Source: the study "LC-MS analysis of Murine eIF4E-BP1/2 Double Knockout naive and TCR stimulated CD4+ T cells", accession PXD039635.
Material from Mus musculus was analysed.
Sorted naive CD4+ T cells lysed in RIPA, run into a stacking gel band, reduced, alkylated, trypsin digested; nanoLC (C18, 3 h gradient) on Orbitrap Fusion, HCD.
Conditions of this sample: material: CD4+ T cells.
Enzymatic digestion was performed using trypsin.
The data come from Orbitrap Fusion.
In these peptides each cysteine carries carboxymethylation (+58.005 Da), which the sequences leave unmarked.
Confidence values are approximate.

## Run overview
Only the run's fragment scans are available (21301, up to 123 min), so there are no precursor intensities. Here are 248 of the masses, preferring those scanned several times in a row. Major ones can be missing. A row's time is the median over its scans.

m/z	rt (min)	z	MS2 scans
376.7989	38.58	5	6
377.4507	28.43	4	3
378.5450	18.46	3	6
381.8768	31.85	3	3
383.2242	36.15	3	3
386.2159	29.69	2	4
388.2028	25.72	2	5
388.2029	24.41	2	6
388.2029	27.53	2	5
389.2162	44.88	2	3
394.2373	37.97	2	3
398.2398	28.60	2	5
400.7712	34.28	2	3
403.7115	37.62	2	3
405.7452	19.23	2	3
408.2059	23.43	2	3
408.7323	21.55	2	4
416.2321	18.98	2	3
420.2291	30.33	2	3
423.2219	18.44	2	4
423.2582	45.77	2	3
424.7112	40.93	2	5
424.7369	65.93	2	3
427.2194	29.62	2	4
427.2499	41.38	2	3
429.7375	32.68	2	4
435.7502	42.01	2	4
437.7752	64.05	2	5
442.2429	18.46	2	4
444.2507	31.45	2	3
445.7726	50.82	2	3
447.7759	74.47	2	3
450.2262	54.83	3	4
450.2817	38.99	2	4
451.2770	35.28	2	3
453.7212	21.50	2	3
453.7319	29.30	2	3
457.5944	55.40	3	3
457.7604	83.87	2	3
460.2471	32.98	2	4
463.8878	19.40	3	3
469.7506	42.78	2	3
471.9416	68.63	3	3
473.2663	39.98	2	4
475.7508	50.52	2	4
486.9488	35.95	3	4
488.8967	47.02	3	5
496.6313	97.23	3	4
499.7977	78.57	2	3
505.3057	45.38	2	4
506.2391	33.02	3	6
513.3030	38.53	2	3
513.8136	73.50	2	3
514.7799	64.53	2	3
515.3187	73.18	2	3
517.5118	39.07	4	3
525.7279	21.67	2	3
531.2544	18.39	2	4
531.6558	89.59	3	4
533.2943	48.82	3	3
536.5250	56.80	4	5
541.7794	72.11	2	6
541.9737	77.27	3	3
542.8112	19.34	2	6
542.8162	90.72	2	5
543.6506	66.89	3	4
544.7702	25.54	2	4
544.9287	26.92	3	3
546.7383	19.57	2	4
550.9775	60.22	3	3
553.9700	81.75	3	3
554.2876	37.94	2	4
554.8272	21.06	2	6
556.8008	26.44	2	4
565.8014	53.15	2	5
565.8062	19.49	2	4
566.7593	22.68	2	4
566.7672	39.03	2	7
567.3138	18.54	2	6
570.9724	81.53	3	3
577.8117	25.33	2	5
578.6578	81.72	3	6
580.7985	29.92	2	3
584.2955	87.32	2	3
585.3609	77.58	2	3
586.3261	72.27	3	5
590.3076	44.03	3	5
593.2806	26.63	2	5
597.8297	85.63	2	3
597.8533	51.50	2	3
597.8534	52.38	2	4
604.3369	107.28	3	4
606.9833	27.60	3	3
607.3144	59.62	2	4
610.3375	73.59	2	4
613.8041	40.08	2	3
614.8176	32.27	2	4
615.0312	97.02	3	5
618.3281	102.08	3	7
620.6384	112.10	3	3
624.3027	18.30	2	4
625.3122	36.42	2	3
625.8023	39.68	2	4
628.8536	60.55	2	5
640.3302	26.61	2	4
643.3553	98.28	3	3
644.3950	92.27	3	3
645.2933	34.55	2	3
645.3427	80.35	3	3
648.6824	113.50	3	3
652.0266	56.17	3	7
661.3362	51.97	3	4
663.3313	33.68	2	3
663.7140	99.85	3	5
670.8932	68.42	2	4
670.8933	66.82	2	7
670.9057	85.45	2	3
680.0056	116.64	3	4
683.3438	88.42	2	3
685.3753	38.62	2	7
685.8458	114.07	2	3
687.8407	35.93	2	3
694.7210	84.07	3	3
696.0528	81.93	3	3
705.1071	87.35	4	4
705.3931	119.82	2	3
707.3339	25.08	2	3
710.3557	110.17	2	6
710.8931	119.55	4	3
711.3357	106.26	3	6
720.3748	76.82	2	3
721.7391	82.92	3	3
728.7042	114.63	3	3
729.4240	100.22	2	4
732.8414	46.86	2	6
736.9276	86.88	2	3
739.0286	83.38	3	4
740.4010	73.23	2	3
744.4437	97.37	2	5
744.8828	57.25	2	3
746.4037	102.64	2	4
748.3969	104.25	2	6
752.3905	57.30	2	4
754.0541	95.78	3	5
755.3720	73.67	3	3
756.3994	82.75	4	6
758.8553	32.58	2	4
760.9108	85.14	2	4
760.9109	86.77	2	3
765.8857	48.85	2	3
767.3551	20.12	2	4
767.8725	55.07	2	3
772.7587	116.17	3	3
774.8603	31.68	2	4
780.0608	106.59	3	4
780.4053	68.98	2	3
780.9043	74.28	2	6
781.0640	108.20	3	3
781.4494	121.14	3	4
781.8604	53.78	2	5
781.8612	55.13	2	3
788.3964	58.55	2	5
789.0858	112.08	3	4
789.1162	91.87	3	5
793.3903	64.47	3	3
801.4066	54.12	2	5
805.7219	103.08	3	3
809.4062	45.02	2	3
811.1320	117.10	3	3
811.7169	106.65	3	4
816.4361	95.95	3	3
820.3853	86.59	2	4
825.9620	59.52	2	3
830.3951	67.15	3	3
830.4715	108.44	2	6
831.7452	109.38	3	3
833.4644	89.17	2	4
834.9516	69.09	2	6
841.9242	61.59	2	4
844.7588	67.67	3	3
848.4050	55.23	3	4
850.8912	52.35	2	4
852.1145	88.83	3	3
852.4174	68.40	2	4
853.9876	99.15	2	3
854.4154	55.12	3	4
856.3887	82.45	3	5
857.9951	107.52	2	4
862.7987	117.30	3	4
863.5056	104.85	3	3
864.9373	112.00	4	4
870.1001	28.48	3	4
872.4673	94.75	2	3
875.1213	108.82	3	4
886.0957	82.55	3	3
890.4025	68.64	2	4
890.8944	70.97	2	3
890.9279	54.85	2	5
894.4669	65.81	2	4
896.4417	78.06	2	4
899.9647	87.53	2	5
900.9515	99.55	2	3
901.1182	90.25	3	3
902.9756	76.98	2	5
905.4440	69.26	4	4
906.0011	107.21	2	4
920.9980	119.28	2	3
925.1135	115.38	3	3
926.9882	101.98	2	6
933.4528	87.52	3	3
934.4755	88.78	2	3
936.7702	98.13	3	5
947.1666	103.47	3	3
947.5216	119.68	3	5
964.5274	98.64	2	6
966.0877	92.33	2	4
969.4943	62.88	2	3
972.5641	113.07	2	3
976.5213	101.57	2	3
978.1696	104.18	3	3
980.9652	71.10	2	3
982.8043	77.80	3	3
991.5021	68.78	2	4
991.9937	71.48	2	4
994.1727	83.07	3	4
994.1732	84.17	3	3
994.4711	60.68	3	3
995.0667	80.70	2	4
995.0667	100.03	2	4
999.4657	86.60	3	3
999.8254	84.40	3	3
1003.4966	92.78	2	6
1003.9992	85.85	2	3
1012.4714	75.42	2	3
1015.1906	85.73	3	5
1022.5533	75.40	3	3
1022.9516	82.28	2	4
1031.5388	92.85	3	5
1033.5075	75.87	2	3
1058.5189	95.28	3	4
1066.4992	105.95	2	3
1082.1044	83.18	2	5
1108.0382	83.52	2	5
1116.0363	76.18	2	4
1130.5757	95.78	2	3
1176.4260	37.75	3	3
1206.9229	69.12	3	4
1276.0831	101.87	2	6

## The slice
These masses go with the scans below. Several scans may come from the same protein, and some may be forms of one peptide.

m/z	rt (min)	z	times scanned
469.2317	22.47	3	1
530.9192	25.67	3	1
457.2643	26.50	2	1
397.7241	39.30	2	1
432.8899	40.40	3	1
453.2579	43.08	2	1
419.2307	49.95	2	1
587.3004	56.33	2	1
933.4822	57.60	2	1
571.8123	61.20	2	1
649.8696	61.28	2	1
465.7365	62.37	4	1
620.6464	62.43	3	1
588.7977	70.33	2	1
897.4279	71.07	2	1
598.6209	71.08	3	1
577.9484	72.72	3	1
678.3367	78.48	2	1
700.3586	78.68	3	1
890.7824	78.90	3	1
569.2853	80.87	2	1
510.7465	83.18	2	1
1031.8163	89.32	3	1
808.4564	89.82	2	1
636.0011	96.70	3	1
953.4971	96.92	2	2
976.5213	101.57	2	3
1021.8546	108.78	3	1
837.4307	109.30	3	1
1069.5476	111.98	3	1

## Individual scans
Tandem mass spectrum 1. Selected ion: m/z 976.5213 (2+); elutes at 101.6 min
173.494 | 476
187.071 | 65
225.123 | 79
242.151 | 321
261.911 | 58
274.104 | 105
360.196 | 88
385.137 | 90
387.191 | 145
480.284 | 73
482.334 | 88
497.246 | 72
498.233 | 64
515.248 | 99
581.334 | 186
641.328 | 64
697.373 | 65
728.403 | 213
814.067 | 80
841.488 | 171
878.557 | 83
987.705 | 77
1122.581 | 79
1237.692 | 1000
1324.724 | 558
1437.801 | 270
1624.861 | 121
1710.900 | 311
Candidates:
  LQSGELSPEAVLFTYLGK (confidence 0.90)
Fragment matches: y4 (480.28), y5 (581.33), y6 (728.40), y7 (841.49), y11 (1237.69), y12 (1324.72), y13 (1437.80), y16 (1710.90), b2 (242.15), b5 (515.25), b2-NH3 (225.12), int(GE) (187.07), int(SGE) (274.10), int(SGEL) (387.19)

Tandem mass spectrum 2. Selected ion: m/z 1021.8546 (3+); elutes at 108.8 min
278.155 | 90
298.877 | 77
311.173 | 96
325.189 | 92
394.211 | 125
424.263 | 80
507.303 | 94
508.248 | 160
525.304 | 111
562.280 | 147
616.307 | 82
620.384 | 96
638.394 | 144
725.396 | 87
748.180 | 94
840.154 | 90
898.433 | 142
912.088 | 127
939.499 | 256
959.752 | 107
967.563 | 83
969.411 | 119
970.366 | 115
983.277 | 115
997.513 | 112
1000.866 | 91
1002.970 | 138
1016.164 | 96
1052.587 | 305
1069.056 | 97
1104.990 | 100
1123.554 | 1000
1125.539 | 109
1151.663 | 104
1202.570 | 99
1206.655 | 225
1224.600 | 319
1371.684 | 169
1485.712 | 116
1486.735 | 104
Candidates:
  LPNVTIWDLPGIGTTNFTPQNYLTEMK (confidence 0.99)
Fragment matches: y2 (278.16), y4 (508.25), y5^2 (311.17), y7 (898.43), y9 (1123.55), y9^2 (562.28), y10 (1224.60), y11 (1371.68), y12 (1485.71), b3 (325.19), b4 (424.26), b5 (525.30), b6 (638.39), b8 (939.50), b9 (1052.59), b11 (1206.66), b5-H2O (507.30), b6-H2O (620.38)

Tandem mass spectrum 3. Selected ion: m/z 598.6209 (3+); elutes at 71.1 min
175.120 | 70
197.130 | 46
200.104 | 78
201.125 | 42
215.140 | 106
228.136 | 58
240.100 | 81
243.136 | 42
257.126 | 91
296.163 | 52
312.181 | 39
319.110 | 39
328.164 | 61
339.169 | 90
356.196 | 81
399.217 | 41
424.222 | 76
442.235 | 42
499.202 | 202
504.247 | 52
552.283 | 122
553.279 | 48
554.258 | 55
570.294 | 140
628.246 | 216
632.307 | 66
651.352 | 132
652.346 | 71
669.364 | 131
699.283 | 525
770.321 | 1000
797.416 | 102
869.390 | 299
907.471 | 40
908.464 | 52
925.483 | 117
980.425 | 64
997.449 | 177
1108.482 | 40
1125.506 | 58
Candidates:
  ELAQQVQQVAAEYCR (confidence 0.99)
Fragment matches: y1 (175.12), y3 (499.20), y4 (628.25), y5 (699.28), y6 (770.32), y7 (869.39), y8 (997.45), y9 (1125.51), b2 (243.14), b4 (442.24), b5 (570.29), b6 (669.36), b7 (797.42), b8 (925.48), y2-NH3 (319.11), y8-NH3 (980.43), y9-NH3 (1108.48), y9-H2O^2 (554.26), b3-H2O (296.16), b4-H2O (424.22), b5-H2O (552.28), b6-H2O (651.35), b8-H2O (907.47), b8-NH3 (908.46), a2 (215.14), int(AQ) (200.10), int(QV) (228.14), int(QQ) (257.13), int(AQQ) (328.16), int(QQV) (356.20)

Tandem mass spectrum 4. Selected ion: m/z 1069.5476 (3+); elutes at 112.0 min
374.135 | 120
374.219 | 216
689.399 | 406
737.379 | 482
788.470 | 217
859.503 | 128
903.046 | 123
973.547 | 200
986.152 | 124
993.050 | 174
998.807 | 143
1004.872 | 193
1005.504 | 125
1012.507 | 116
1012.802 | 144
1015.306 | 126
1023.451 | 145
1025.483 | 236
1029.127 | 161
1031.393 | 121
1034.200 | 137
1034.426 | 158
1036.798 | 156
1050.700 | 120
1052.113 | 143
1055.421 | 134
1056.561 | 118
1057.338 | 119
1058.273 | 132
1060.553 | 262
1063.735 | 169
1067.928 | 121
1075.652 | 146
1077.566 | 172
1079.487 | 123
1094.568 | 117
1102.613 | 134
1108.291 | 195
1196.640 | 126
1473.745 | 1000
Candidates:
  LATLVTTYVDAINSGDVPCLENAVTTLAQR (confidence 0.60)
  something else (confidence 0.40)
Fragment matches: y3 (374.22), y6 (689.40), y7 (788.47), y8 (859.50), y9 (973.55), y13 (1473.75), y13^2 (737.38), int(NSGD) (374.14)

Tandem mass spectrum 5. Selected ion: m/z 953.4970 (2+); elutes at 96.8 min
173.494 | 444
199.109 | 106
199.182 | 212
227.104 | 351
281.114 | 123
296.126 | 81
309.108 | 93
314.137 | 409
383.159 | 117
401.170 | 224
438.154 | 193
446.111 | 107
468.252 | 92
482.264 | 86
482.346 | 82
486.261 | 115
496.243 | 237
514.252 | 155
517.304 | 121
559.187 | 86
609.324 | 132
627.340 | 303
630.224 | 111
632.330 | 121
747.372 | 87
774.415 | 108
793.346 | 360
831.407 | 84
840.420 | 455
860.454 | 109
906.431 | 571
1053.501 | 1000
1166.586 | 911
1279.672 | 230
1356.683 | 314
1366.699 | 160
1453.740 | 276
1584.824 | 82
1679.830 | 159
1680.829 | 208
Candidates:
  ILPESSILFLCDLQEK (confidence 0.99)
Fragment matches: y4 (517.30), y5 (632.33), y6 (793.35), y7 (906.43), y8 (1053.50), y9 (1166.59), y10 (1279.67), y11 (1366.70), y12 (1453.74), y14 (1679.83), y14^2 (840.42), b6 (627.34), b6-H2O (609.32), a2 (199.18), int(PE-CO) (199.11), int(PE) (227.10), int(PES-H2O) (296.13), int(PES) (314.14), int(PESS) (401.17), int(PESSI) (514.25), y14 13C (1680.83)

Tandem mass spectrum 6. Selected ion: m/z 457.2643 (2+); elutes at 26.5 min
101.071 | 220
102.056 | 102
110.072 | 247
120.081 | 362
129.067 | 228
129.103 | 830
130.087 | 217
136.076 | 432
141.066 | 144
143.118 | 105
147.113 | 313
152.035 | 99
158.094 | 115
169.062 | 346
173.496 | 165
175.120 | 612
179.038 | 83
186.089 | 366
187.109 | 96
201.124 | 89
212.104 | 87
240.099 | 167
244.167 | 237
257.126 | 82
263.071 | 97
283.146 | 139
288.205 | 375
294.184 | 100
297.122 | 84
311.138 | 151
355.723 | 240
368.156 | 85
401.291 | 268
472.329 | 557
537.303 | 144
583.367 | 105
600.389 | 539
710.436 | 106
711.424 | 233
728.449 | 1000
Candidates:
  GQQQALLR (confidence 0.99)
Fragment matches: y1 (175.12), y2 (288.21), y3 (401.29), y4 (472.33), y5 (600.39), y6 (728.45), b2 (186.09), y5-NH3 (583.37), y6-NH3 (711.42), b2-NH3 (169.06), b3-NH3 (297.12), a2 (158.09), int(QQ) (257.13), imm(Q) (101.07)

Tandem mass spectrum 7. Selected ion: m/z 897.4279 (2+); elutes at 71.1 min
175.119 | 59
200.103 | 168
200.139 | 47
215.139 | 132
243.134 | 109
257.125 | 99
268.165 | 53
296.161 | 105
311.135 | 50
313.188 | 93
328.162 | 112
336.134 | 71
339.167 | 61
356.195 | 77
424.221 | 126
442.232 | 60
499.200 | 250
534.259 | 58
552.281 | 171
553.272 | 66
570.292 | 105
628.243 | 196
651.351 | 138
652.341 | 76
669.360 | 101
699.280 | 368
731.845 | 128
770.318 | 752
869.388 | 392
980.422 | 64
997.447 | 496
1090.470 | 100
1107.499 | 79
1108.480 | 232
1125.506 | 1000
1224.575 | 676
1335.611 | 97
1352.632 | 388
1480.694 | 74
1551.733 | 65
The same neutral mass as scan 3, at another charge and at about the same time. Recurring here: scan 3's y1, y3, y4, y5, y6, y7, y8 and y9.
Candidates:
  ELAQQVQQVAAEYCR (confidence 0.99)
Fragment matches: y1 (175.12), y2 (336.13), y3 (499.20), y4 (628.24), y5 (699.28), y6 (770.32), y7 (869.39), y8 (997.45), y9 (1125.51), y10 (1224.58), y11 (1352.63), y12 (1480.69), y13 (1551.73), b2 (243.13), b4 (442.23), b5 (570.29), b6 (669.36), y8-NH3 (980.42), y9-H2O (1107.50), y9-NH3 (1108.48), y11-NH3 (1335.61), y12-H2O^2 (731.85), b3-H2O (296.16), b4-H2O (424.22), b5-H2O (552.28), b6-H2O (651.35), a2 (215.14), int(AQ) (200.10), int(QQ) (257.13), int(LAQ) (313.19), int(AQQ) (328.16), int(QQV) (356.20)

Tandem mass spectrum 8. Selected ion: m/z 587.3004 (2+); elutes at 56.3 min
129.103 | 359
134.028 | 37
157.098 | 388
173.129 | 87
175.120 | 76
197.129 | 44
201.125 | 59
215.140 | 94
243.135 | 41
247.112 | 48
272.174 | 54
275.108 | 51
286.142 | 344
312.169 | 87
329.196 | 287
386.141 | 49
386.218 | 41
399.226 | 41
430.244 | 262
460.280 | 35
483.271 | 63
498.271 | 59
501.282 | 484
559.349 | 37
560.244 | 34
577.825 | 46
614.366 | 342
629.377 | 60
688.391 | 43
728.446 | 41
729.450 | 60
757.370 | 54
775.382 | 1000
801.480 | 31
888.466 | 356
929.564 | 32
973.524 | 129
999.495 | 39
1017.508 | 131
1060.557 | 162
Candidates:
  GVEICIATPGR (confidence 0.99)
Fragment matches: y1 (175.12), y3 (329.20), y4 (430.24), y5 (501.28), y6 (614.37), y7 (775.38), y8 (888.47), y9 (1017.51), b2 (157.10), b3 (286.14), b4 (399.23), b5 (560.24), b10 (999.50), y3-NH3 (312.17), y5-H2O (483.27), y7-H2O (757.37), a2 (129.10), int(EI-CO) (215.14), int(EI) (243.14), int(IC-CO) (247.11), int(IC) (275.11)
Probably mixed in: ISGDLEVLAEK, charge 2, m/z 587.32; its peaks: b2 (201.13), y4 (460.28), y5 (559.35), y6 (688.39), y7 (801.48), y9 (973.52), y10 (1060.56)

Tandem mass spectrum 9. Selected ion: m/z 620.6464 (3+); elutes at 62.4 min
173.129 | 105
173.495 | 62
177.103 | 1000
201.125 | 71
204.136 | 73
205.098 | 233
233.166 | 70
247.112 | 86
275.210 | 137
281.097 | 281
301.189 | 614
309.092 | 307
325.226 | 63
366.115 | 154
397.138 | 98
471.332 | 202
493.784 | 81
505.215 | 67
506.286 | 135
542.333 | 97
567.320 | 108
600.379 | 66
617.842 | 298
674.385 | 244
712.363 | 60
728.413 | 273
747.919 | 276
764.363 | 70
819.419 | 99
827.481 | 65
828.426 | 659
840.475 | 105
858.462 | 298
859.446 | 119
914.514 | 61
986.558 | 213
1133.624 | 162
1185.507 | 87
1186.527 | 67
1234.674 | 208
Candidates:
  GFCFITFKEEEPVKK (confidence 0.99)
Fragment matches: y2 (275.21), y4 (471.33), y5 (600.38), y7 (858.46), y8 (986.56), y8^2 (493.78), y9 (1133.62), y9^2 (567.32), y10 (1234.67), y10^2 (617.84), y11^2 (674.39), y12^2 (747.92), y13^2 (828.43), b2 (205.10), b3 (366.12), y13-H2O^2 (819.42), a2 (177.10), int(FC-CO) (281.10), int(FC) (309.09), int(PVK) (325.23)

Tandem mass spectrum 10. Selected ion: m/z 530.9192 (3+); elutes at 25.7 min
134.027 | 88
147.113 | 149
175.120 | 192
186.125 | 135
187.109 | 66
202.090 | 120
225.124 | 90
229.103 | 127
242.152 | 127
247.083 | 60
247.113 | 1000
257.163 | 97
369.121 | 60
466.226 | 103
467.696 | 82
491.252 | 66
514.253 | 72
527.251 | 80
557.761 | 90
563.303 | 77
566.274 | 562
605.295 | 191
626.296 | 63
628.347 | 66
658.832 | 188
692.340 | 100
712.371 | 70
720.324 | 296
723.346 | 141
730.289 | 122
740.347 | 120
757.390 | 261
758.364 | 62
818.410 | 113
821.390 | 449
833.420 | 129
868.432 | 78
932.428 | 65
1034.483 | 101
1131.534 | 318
Candidates:
  CIGKPGGSLDNSEQK (confidence 0.99)
Fragment matches: y1 (147.11), y4 (491.25), y5 (605.30), y6 (720.32), y10 (1034.48), y11 (1131.53), y11^2 (566.27), y13^2 (658.83), b8 (758.36), y2-H2O (257.16), y11-NH3^2 (557.76), b8-H2O (740.35), a1 (134.03), a2 (247.11), int(GK) (186.13), int(PGGSLD) (527.25)

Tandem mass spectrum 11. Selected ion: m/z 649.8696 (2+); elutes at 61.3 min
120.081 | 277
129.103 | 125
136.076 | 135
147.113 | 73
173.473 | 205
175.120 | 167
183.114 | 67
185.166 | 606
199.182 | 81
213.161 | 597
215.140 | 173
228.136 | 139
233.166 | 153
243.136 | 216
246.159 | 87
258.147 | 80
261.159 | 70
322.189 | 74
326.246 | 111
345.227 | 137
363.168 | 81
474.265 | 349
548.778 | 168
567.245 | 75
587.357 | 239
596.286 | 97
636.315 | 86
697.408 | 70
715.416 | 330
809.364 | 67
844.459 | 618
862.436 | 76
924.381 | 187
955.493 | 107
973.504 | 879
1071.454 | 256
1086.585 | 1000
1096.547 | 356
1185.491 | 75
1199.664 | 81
Candidates:
  VLLEEQLEVAR (confidence 0.99)
Fragment matches: y1 (175.12), y2 (246.16), y3 (345.23), y4 (474.27), y5 (587.36), y6 (715.42), y7 (844.46), y8 (973.50), y9 (1086.59), y10 (1199.66), b2 (213.16), b3 (326.25), y6-H2O (697.41), y8-H2O (955.49), a2 (185.17), int(LE-CO) (215.14), int(LE) (243.14)

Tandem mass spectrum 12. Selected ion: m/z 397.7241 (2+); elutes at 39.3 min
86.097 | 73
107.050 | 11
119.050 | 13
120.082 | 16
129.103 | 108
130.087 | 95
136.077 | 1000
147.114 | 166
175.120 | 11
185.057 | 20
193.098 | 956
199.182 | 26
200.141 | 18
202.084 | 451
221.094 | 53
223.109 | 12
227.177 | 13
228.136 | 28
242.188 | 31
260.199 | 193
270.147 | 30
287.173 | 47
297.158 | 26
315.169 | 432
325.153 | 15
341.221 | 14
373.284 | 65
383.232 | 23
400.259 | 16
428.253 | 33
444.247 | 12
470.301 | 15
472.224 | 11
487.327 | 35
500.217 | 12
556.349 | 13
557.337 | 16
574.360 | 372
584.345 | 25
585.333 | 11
Candidates:
  GYSNLLK (confidence 0.99)
Fragment matches: y1 (147.11), y2 (260.20), y3 (373.28), y4 (487.33), y5 (574.36), b2 (221.09), y1-H2O (129.10), y1-NH3 (130.09), y2-H2O (242.19), y4-NH3 (470.30), y5-H2O (556.35), y5-NH3 (557.34), a2 (193.10), int(LL-CO) (199.18), int(NL-CO) (200.14), int(SN) (202.08), int(LL) (227.18), int(NL) (228.14), int(SNL-H2O) (297.16), int(SNL) (315.17), int(NLL) (341.22), int(SNLL) (428.25), imm(L/I) (86.10), imm(Y) (136.08)

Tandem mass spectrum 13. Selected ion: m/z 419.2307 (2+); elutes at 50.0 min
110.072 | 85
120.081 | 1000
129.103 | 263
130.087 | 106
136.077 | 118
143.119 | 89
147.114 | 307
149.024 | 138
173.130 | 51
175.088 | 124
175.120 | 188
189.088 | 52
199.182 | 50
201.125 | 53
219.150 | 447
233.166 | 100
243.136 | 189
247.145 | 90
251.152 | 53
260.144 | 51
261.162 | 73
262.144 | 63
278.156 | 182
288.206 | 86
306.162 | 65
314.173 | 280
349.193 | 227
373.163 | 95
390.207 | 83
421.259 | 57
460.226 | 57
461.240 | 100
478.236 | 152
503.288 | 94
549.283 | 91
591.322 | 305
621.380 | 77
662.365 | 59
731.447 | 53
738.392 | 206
Candidates:
  VFLEAMK (confidence 0.99)
Fragment matches: y1 (147.11), y2 (278.16), y3 (349.19), y4 (478.24), y5 (591.32), y6 (738.39), b2 (247.15), y1-H2O (129.10), y1-NH3 (130.09), y2-H2O (260.14), y4-H2O (460.23), a2 (219.15), int(FL-CO) (233.17), int(LE) (243.14), int(FL) (261.16), int(LEA) (314.17), int(FLE) (390.21), int(FLEA) (461.24), imm(F) (120.08)

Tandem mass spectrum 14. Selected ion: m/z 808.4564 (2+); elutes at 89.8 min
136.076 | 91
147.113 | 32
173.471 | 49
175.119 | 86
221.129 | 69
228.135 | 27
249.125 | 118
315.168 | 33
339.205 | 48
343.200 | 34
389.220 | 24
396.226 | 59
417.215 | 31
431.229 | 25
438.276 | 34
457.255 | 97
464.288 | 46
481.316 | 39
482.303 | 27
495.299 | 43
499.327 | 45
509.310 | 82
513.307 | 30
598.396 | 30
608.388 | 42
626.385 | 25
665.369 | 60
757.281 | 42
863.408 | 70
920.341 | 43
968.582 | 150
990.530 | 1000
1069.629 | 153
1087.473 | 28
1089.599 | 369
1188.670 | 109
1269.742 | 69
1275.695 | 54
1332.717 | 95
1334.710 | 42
Candidates:
  LGLGSVVPVEYLVDR (confidence 0.99)
Fragment matches: y1 (175.12), y3 (389.22), y5 (665.37), y8 (990.53), y9 (1089.60), y10 (1188.67), y11 (1275.70), y12 (1332.72), b7 (626.39), b6-H2O (509.31), b7-H2O (608.39), a7 (598.40), int(GLG) (228.14), int(GLGS) (315.17), int(GSVV) (343.20), imm(Y) (136.08)

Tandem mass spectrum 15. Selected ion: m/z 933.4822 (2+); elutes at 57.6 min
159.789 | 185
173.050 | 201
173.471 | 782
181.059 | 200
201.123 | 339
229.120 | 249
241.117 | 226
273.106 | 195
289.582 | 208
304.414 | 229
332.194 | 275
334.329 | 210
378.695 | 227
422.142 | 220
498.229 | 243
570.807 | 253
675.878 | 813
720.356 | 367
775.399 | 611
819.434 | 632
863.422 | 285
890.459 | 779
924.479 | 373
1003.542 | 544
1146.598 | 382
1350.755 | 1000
Candidates:
  DIESAPLHIAVTGETGAGK (confidence 0.90)
Fragment matches: y4 (332.19), y8 (720.36), y9 (819.43), y10 (890.46), y11 (1003.54), y12^2 (570.81), y14 (1350.76), y14^2 (675.88), b2 (229.12), b8 (863.42), b11 (1146.60), b5-H2O (498.23), a2 (201.12), precursor-H2O^2 (924.48)

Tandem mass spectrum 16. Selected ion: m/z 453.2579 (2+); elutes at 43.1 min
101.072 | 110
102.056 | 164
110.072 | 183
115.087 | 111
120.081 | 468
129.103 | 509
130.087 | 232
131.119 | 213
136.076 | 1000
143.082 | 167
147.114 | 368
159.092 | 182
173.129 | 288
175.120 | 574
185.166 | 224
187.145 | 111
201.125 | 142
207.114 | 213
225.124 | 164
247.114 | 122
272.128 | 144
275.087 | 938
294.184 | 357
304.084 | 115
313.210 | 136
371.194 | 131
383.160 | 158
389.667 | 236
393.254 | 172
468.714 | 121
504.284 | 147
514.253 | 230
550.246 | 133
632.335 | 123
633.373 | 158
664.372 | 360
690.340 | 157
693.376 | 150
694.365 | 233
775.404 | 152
Candidates:
  LQAAEVFK (confidence 0.98)
Fragment matches: y1 (147.11), y2 (294.18), y3 (393.25), y6 (664.37), y1-H2O (129.10), y1-NH3 (130.09), y4-H2O (504.28), y7-NH3 (775.40), b2-NH3 (225.12), int(AAEV) (371.19), imm(Q) (101.07), imm(E) (102.06), imm(F) (120.08)

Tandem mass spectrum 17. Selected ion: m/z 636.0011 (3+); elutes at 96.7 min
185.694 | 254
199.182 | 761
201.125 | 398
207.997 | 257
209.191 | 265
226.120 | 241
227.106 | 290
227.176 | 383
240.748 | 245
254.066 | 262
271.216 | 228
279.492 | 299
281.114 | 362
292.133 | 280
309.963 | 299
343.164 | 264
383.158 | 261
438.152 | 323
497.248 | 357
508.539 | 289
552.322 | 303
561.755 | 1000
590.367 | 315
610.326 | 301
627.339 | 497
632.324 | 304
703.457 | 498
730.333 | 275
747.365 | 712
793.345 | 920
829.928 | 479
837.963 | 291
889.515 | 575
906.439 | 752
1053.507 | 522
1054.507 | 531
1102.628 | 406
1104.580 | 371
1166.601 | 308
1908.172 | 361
Same neutral mass as scan 5, in a different charge state and at about the same time. Recurring here: scan 5's b6, y5, y6, y7, y8 and y9.
Candidates:
  ILPESSILFLCDLQEK (confidence 0.90)
Fragment matches: y5 (632.32), y6 (793.35), y7 (906.44), y8 (1053.51), y9 (1166.60), b2 (227.18), b6 (627.34), a2 (199.18), y8 13C (1054.51)

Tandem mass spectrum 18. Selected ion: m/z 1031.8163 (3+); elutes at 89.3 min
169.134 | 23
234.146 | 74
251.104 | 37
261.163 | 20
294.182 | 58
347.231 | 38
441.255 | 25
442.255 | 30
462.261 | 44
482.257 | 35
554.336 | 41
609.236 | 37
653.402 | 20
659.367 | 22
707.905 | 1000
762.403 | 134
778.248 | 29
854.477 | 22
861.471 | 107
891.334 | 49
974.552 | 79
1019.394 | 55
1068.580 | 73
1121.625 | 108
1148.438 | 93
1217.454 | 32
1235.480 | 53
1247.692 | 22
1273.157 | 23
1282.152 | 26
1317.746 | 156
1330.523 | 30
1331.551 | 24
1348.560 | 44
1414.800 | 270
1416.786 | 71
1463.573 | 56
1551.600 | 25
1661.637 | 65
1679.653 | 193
Candidates:
  DYCSNHLQESLDSEPPVFLVSNVDISK (confidence 0.99)
Fragment matches: y2 (234.15), y3 (347.23), y4 (462.26), y7 (762.40), y8 (861.47), y9 (974.55), y10 (1121.63), y12 (1317.75), y13 (1414.80), y13^2 (707.91), b6 (778.25), b7 (891.33), b8 (1019.39), b9 (1148.44), b10 (1235.48), b11 (1348.56), b12 (1463.57), b14 (1679.65), b10-H2O (1217.45), b10-H2O^2 (609.24), b14-H2O (1661.64), a2 (251.10), int(FL) (261.16), int(PPV) (294.18), int(PPVF) (441.26), int(PPVFL) (554.34), int(PPVFLV) (653.40)

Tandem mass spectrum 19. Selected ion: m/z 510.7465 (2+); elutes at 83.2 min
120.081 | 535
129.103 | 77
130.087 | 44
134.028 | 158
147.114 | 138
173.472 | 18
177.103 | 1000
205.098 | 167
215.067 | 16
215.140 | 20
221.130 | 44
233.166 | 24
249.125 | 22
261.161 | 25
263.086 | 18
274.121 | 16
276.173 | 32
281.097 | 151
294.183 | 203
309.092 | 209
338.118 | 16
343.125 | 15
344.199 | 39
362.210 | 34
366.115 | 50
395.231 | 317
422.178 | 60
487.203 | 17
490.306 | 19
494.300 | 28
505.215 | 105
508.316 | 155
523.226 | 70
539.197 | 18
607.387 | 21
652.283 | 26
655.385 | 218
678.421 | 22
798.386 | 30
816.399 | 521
Against scan 9, this peptide measures about 839.44 Da lighter. Shared peaks include that scan's b2 and b3. Shifted by that mass: scan 9's y8 to 147.11 (y1 here), y9 to 294.18 (y2 here), y10 to 395.23 (y3 here).
Candidates:
  GFCFITFK (confidence 0.99)
Fragment matches: y1 (147.11), y2 (294.18), y3 (395.23), y4 (508.32), y5 (655.39), y6 (816.40), b2 (205.10), b3 (366.12), y1-H2O (129.10), y1-NH3 (130.09), y2-H2O (276.17), y4-H2O (490.31), y6-H2O (798.39), a2 (177.10), a3 (338.12), int(IT) (215.14), int(TF-CO) (221.13), int(FI-CO) (233.17), int(TF) (249.13), int(FI) (261.16), int(FC-CO) (281.10), int(FC) (309.09), int(FIT-H2O) (344.20), int(FIT) (362.21), int(CFI) (422.18), int(CFIT) (523.23), imm(F) (120.08)

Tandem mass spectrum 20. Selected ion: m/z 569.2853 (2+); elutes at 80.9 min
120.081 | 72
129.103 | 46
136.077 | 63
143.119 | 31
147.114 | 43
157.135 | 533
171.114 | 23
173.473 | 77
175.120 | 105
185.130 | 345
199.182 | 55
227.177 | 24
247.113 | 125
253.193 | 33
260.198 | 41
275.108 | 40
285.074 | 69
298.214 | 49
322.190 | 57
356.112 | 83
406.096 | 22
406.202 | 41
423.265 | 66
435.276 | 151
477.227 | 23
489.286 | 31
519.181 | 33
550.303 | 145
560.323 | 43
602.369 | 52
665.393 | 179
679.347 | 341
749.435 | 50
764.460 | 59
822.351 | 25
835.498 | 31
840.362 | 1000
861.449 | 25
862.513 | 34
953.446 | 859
Candidates:
  ALLCEDLFR (confidence 0.99)
Fragment matches: y1 (175.12), y2 (322.19), y3 (435.28), y4 (550.30), y5 (679.35), y6 (840.36), y7 (953.45), y7^2 (477.23), b2 (185.13), b3 (298.21), y6-H2O (822.35), a2 (157.14), int(LL-CO) (199.18), int(LL) (227.18), int(LC-CO) (247.11), int(LC) (275.11), int(CED) (406.10), int(LCED) (519.18), imm(F) (120.08)

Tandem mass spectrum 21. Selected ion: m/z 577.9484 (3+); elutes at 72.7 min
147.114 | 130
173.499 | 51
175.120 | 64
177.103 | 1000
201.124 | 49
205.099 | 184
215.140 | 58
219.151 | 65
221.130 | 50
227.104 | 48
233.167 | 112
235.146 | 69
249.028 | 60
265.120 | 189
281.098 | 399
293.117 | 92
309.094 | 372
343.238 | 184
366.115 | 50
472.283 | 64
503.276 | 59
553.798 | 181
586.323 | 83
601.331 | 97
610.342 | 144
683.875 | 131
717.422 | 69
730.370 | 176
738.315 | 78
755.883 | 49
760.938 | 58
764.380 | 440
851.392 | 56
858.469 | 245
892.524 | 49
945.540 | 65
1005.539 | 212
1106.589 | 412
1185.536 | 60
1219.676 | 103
Compared with scan 9, the neutral mass is about 128.09 Da lighter. Recurring here: that scan's b2 and b3. Shifted by that mass: scan 9's y2 to 147.11 (y1 here), y4 to 343.24 (y3 here), y5 to 472.28 (y4 here), y7 to 730.37 (y6 here), y8 to 858.47 (y7 here).
Candidates:
  GFCFITFKEEEPVK (confidence 0.99)
Fragment matches: y1 (147.11), y3 (343.24), y4 (472.28), y5 (601.33), y6 (730.37), y7 (858.47), y8 (1005.54), y8^2 (503.28), y9 (1106.59), y9^2 (553.80), y10 (1219.68), y10^2 (610.34), y11^2 (683.88), y12^2 (764.38), b2 (205.10), b3 (366.12), a2 (177.10), int(IT) (215.14), int(EP) (227.10), int(FC-CO) (281.10), int(FC) (309.09)

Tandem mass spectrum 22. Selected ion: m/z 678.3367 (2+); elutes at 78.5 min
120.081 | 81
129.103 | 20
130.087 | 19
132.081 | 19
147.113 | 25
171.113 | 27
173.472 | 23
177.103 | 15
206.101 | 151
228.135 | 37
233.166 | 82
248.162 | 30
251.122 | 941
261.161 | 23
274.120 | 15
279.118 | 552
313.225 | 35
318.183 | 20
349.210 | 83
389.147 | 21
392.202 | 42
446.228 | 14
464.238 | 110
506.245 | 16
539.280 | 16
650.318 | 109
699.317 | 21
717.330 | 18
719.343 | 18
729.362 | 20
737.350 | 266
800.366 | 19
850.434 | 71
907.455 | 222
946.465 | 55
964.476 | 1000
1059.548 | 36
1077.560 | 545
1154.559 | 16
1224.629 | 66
Candidates:
  MFIGGLSWDTTK (confidence 0.99)
Fragment matches: y1 (147.11), y2 (248.16), y3 (349.21), y4 (464.24), y5 (650.32), y6 (737.35), y7 (850.43), y8 (907.46), y9 (964.48), y10 (1077.56), y10^2 (539.28), y11 (1224.63), b2 (279.12), b3 (392.20), b5 (506.25), y1-H2O (129.10), y1-NH3 (130.09), y4-H2O (446.23), y6-H2O (719.34), y9-H2O (946.47), y10-H2O (1059.55), a2 (251.12), int(IG) (171.11), int(IGG) (228.14), int(FI-CO) (233.17), int(FI) (261.16), int(SW) (274.12), int(FIG) (318.18), int(SWD) (389.15), imm(F) (120.08)

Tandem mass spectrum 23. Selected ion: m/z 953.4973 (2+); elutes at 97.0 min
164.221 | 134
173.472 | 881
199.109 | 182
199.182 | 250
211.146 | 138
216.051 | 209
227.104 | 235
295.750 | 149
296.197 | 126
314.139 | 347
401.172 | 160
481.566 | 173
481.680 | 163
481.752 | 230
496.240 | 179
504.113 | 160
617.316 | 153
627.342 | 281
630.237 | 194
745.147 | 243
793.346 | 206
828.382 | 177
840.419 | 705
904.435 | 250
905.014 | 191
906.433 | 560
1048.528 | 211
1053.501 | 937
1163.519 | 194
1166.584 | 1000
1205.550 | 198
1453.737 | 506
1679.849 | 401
The same precursor as scan 5 and at about the same time. Shared peaks include that scan's b6, y6, y7, y8, y9, y12, y14 and y14^2.
Candidates:
  ILPESSILFLCDLQEK (confidence 0.90)
Fragment matches: y6 (793.35), y7 (906.43), y8 (1053.50), y9 (1166.58), y12 (1453.74), y14 (1679.85), y14^2 (840.42), b6 (627.34), a2 (199.18), int(PE-CO) (199.11), int(LP) (211.15), int(PE) (227.10), int(PES) (314.14), int(PESS) (401.17)

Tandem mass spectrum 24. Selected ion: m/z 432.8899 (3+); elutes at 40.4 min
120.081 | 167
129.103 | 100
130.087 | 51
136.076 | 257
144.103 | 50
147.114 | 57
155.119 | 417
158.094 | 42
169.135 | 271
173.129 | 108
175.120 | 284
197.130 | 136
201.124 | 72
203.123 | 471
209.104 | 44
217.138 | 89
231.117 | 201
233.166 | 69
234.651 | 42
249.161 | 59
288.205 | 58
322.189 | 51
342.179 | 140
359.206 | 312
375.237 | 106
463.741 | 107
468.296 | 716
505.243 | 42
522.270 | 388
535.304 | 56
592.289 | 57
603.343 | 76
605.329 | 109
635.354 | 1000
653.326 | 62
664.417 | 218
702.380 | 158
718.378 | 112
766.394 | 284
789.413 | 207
Candidates:
  LGEAHADLDSLR (confidence 0.90)
Fragment matches: y1 (175.12), y2 (288.21), y3 (375.24), y5 (603.34), y6 (718.38), y7 (789.41), y8^2 (463.74), y11^2 (592.29), y1-NH3 (158.09)
Probably mixed in: VMLYPSR, charge 2, m/z 433.23; its peaks: b2 (231.12), y3 (359.21), y4 (522.27), y5 (635.35), y6 (766.39)

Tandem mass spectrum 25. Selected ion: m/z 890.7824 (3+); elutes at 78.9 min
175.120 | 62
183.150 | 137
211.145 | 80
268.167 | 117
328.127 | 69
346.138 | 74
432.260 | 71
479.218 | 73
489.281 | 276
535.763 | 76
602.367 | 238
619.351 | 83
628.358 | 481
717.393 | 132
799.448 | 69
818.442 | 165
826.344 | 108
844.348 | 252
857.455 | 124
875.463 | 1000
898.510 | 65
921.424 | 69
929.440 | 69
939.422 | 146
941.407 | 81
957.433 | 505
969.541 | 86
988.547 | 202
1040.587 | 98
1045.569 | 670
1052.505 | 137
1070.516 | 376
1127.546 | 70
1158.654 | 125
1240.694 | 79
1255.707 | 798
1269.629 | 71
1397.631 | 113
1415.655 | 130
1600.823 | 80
Candidates:
  SPGGSSGGEGALIGSGGSPLGLGTDIGGSIR (confidence 0.99)
Fragment matches: y1 (175.12), y4 (432.26), y5 (489.28), y6 (602.37), y7 (717.39), y8 (818.44), y9 (875.46), y10 (988.55), y11 (1045.57), y12 (1158.65), y13 (1255.71), y13^2 (628.36), b11 (844.35), b12 (957.43), b13 (1070.52), b14 (1127.55), b18 (1415.66), y13-H2O^2 (619.35), b11-H2O (826.34), b12-H2O (939.42), b13-H2O (1052.51), b18-H2O (1397.63), a12 (929.44), int(PL-CO) (183.15), int(PL) (211.15), int(PLG) (268.17)

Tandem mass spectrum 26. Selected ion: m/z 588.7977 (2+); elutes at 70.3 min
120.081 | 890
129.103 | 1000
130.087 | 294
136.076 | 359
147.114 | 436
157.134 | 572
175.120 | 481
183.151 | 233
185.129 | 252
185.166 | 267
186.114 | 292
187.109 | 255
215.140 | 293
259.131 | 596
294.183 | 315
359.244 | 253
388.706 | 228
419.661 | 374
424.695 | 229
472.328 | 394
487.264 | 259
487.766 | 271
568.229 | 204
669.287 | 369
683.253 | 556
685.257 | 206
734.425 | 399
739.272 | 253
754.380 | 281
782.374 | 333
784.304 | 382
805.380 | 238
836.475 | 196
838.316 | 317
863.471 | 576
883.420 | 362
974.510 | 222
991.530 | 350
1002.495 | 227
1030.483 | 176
Candidates:
  RGFCFITFK (confidence 0.98)
Fragment matches: y1 (147.11), y2 (294.18), b5 (669.29), b6 (782.37), b7 (883.42), b8 (1030.48), y1-H2O (129.10), y1-NH3 (130.09), a6 (754.38), a8 (1002.50), imm(F) (120.08)

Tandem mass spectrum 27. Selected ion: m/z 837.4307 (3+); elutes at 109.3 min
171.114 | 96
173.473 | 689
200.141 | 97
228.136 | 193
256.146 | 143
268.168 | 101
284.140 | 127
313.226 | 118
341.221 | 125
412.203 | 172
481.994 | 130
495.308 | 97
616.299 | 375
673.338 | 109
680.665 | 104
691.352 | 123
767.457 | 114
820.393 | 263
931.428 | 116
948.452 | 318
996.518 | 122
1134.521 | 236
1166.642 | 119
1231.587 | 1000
Candidates:
  GIGLPVAVQCVALPWQEELCLR (confidence 0.90)
Fragment matches: y5 (691.35), y6 (820.39), y7 (948.45), y9 (1231.59), y9^2 (616.30), b2 (171.11), b3 (228.14), b4 (341.22), b10 (996.52), b12 (1166.64), y5-H2O (673.34), y7-NH3 (931.43), a3 (200.14), a4 (313.23), int(PW-CO) (256.15), int(GLP) (268.17), int(PW) (284.14), int(PWQ) (412.20)

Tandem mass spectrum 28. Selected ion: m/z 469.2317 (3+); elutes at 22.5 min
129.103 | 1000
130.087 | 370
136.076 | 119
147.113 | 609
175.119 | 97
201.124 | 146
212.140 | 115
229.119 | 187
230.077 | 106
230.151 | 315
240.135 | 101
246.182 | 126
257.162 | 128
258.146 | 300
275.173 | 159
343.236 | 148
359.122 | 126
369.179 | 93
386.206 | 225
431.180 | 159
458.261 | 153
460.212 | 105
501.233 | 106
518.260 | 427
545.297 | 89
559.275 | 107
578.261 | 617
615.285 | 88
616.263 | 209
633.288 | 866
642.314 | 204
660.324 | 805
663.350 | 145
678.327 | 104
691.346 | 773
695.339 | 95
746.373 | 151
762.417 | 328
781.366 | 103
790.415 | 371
Candidates:
  TKIDSDLDNEQK (confidence 0.99)
Fragment matches: y1 (147.11), y2 (275.17), y4 (518.26), y5 (633.29), y6 (746.37), b2 (230.15), b3 (343.24), b4 (458.26), b5 (545.30), b6 (660.32), y1-H2O (129.10), y1-NH3 (130.09), y2-H2O (257.16), y2-NH3 (258.15), y3-H2O (386.21), y4-NH3 (501.23), y5-NH3 (616.26), b2-H2O (212.14), b6-H2O (642.31), int(ID-CO) (201.12), int(ID) (229.12), int(DN) (230.08), int(DNE) (359.12), int(IDSD) (431.18)

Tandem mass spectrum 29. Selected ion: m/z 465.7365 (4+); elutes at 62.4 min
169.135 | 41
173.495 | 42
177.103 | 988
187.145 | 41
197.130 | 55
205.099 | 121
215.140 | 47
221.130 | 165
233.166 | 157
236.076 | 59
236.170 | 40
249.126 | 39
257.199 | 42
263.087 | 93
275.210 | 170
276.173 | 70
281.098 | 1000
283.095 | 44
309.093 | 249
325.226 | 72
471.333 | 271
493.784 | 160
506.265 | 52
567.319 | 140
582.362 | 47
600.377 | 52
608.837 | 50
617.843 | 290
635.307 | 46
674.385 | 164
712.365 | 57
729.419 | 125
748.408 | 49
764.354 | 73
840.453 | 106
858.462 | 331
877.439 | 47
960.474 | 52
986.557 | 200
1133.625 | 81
Same neutral mass as scan 9, in a different charge state and at about the same time. Recurring here: scan 9's y5, y7, y8, y8^2, y9, y9^2, y10^2 and y11^2.
Candidates:
  GFCFITFKEEEPVKK (confidence 0.99)
Fragment matches: y2 (275.21), y4 (471.33), y4^2 (236.17), y5 (600.38), y6 (729.42), y7 (858.46), y8 (986.56), y8^2 (493.78), y9 (1133.63), y9^2 (567.32), y10^2 (617.84), y11^2 (674.39), b2 (205.10), y2-H2O (257.20), y5-H2O (582.36), y7-H2O (840.45), y10-H2O^2 (608.84), a2 (177.10), int(PV-CO) (169.14), int(IT-CO) (187.15), int(PV) (197.13), int(IT) (215.14), int(TF-CO) (221.13), int(TF) (249.13), int(FK) (276.17), int(FC-CO) (281.10), int(FC) (309.09), int(PVK) (325.23), int(TFKE) (506.27)

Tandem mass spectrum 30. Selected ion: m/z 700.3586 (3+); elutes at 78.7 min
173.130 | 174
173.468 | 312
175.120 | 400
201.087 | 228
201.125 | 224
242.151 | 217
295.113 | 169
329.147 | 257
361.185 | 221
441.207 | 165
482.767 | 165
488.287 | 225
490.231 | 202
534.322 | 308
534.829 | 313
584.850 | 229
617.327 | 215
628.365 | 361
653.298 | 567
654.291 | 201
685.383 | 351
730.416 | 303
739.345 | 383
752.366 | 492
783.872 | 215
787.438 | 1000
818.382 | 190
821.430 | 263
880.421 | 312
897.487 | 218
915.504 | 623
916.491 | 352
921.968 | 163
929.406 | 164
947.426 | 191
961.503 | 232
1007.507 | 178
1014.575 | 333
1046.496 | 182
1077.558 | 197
Candidates:
  AEQLLDSQAEVQGLEAEIR (confidence 0.99)
Fragment matches: y1 (175.12), y4 (488.29), y5 (617.33), y6 (730.42), y7 (787.44), y8 (915.50), y9 (1014.58), b2 (201.09), b3 (329.15), y8-H2O (897.49)

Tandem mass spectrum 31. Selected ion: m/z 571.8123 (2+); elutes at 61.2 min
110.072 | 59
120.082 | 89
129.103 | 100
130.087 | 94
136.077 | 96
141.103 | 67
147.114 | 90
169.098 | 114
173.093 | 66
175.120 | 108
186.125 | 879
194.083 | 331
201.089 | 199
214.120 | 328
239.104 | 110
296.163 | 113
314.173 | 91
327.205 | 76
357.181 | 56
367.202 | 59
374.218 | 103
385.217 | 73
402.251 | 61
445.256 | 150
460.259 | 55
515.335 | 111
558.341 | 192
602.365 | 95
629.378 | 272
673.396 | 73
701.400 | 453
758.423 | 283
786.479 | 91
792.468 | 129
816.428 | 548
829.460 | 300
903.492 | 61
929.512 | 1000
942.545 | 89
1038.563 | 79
Candidates:
  EALAEALAAAGR (confidence 0.99)
Fragment matches: y1 (175.12), y4 (374.22), y5 (445.26), y6 (558.34), y7 (629.38), y8 (758.42), y9 (829.46), y10 (942.55), b2 (201.09), b3 (314.17), b3-H2O (296.16), b4-H2O (367.20), a2 (173.09), int(AAA) (214.12), int(ALAA) (327.21)

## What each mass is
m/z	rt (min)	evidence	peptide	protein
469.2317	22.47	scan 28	TKIDSDLDNEQK	Tgtp1
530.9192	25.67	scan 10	CIGKPGGSLDNSEQK	Timm13
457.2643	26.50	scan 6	GQQQALLR	Ccdc88b
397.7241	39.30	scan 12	GYSNLLK	Ddx5
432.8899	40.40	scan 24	LGEAHADLDSLR	Ccdc88b
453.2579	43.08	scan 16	LQAAEVFK	Ccdc88b
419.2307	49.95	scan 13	VFLEAMK	Tgtp1
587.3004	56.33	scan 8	GVEICIATPGR	Ddx5 (or a close relative)
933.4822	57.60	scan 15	DIESAPLHIAVTGETGAGK	Tgtp1
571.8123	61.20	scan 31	EALAEALAAAGR	Ccdc88b
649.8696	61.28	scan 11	VLLEEQLEVAR	Ccdc88b
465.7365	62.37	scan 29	GFCFITFKEEEPVKK	Hnrnpd
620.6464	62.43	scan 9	GFCFITFKEEEPVKK	Hnrnpd
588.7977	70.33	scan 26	RGFCFITFK	Hnrnpd
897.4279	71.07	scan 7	ELAQQVQQVAAEYCR	Ddx5
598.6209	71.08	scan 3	ELAQQVQQVAAEYCR	Ddx5
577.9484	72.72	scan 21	GFCFITFKEEEPVK	Hnrnpd
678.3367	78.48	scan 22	MFIGGLSWDTTK	Hnrnpd
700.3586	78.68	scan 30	AEQLLDSQAEVQGLEAEIR	Ccdc88b
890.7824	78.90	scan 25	SPGGSSGGEGALIGSGGSPLGLGTDIGGSIR	Faah
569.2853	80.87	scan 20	ALLCEDLFR	Faah
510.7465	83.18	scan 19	GFCFITFK	Hnrnpd
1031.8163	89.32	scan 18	DYCSNHLQESLDSEPPVFLVSNVDISK	Tgtp1
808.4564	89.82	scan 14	LGLGSVVPVEYLVDR	Kdm3b
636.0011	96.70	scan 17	ILPESSILFLCDLQEK	Isoc2a
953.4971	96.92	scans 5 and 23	ILPESSILFLCDLQEK	Isoc2a
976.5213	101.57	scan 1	LQSGELSPEAVLFTYLGK	Faah
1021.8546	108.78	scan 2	LPNVTIWDLPGIGTTNFTPQNYLTEMK	Tgtp1
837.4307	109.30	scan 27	GIGLPVAVQCVALPWQEELCLR	Faah
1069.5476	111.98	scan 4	LATLVTTYVDAINSGDVPCLENAVTTLAQR (uncertain)	Gbp7, if the peptide is right

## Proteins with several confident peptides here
- Scans 1, 20, 25 and 27: 4 peptides of Fatty-acid amide hydrolase 1 (Faah, O08914). These scans cover residues 86-103, 213-243, 296-304 and 542-563 of its 579 residues.
- Scans 2, 13, 15, 18 and 28: 5 peptides of T-cell-specific guanine nucleotide triphosphate-binding protein 1 (Tgtp1, Q62293). These scans cover residues 51-69, 106-132, 170-181, 198-224 and 269-275 of its 415 residues.
- Scans 3, 7, 8 and 12: 3 peptides of Probable ATP-dependent RNA helicase DDX5 (Ddx5, Q61656). These scans cover residues 178-192, 217-227 and 517-523 of its 614 residues. 1 of the peptides could also come from a close relative.
- Scans 6, 11, 16, 24, 30 and 31: 6 peptides of Coiled-coil domain-containing protein 88B (Ccdc88b, Q4QRL3). These scans cover residues 283-301, 348-355, 373-383, 403-414, 817-828 and 1074-1081 of its 1481 residues.
- Scans 9, 19, 21, 22, 26 and 29: 5 peptides of Heterogeneous nuclear ribonucleoprotein D0 (Hnrnpd, Q60668). These scans cover residues 99-110 and 223-238 of its 355 residues.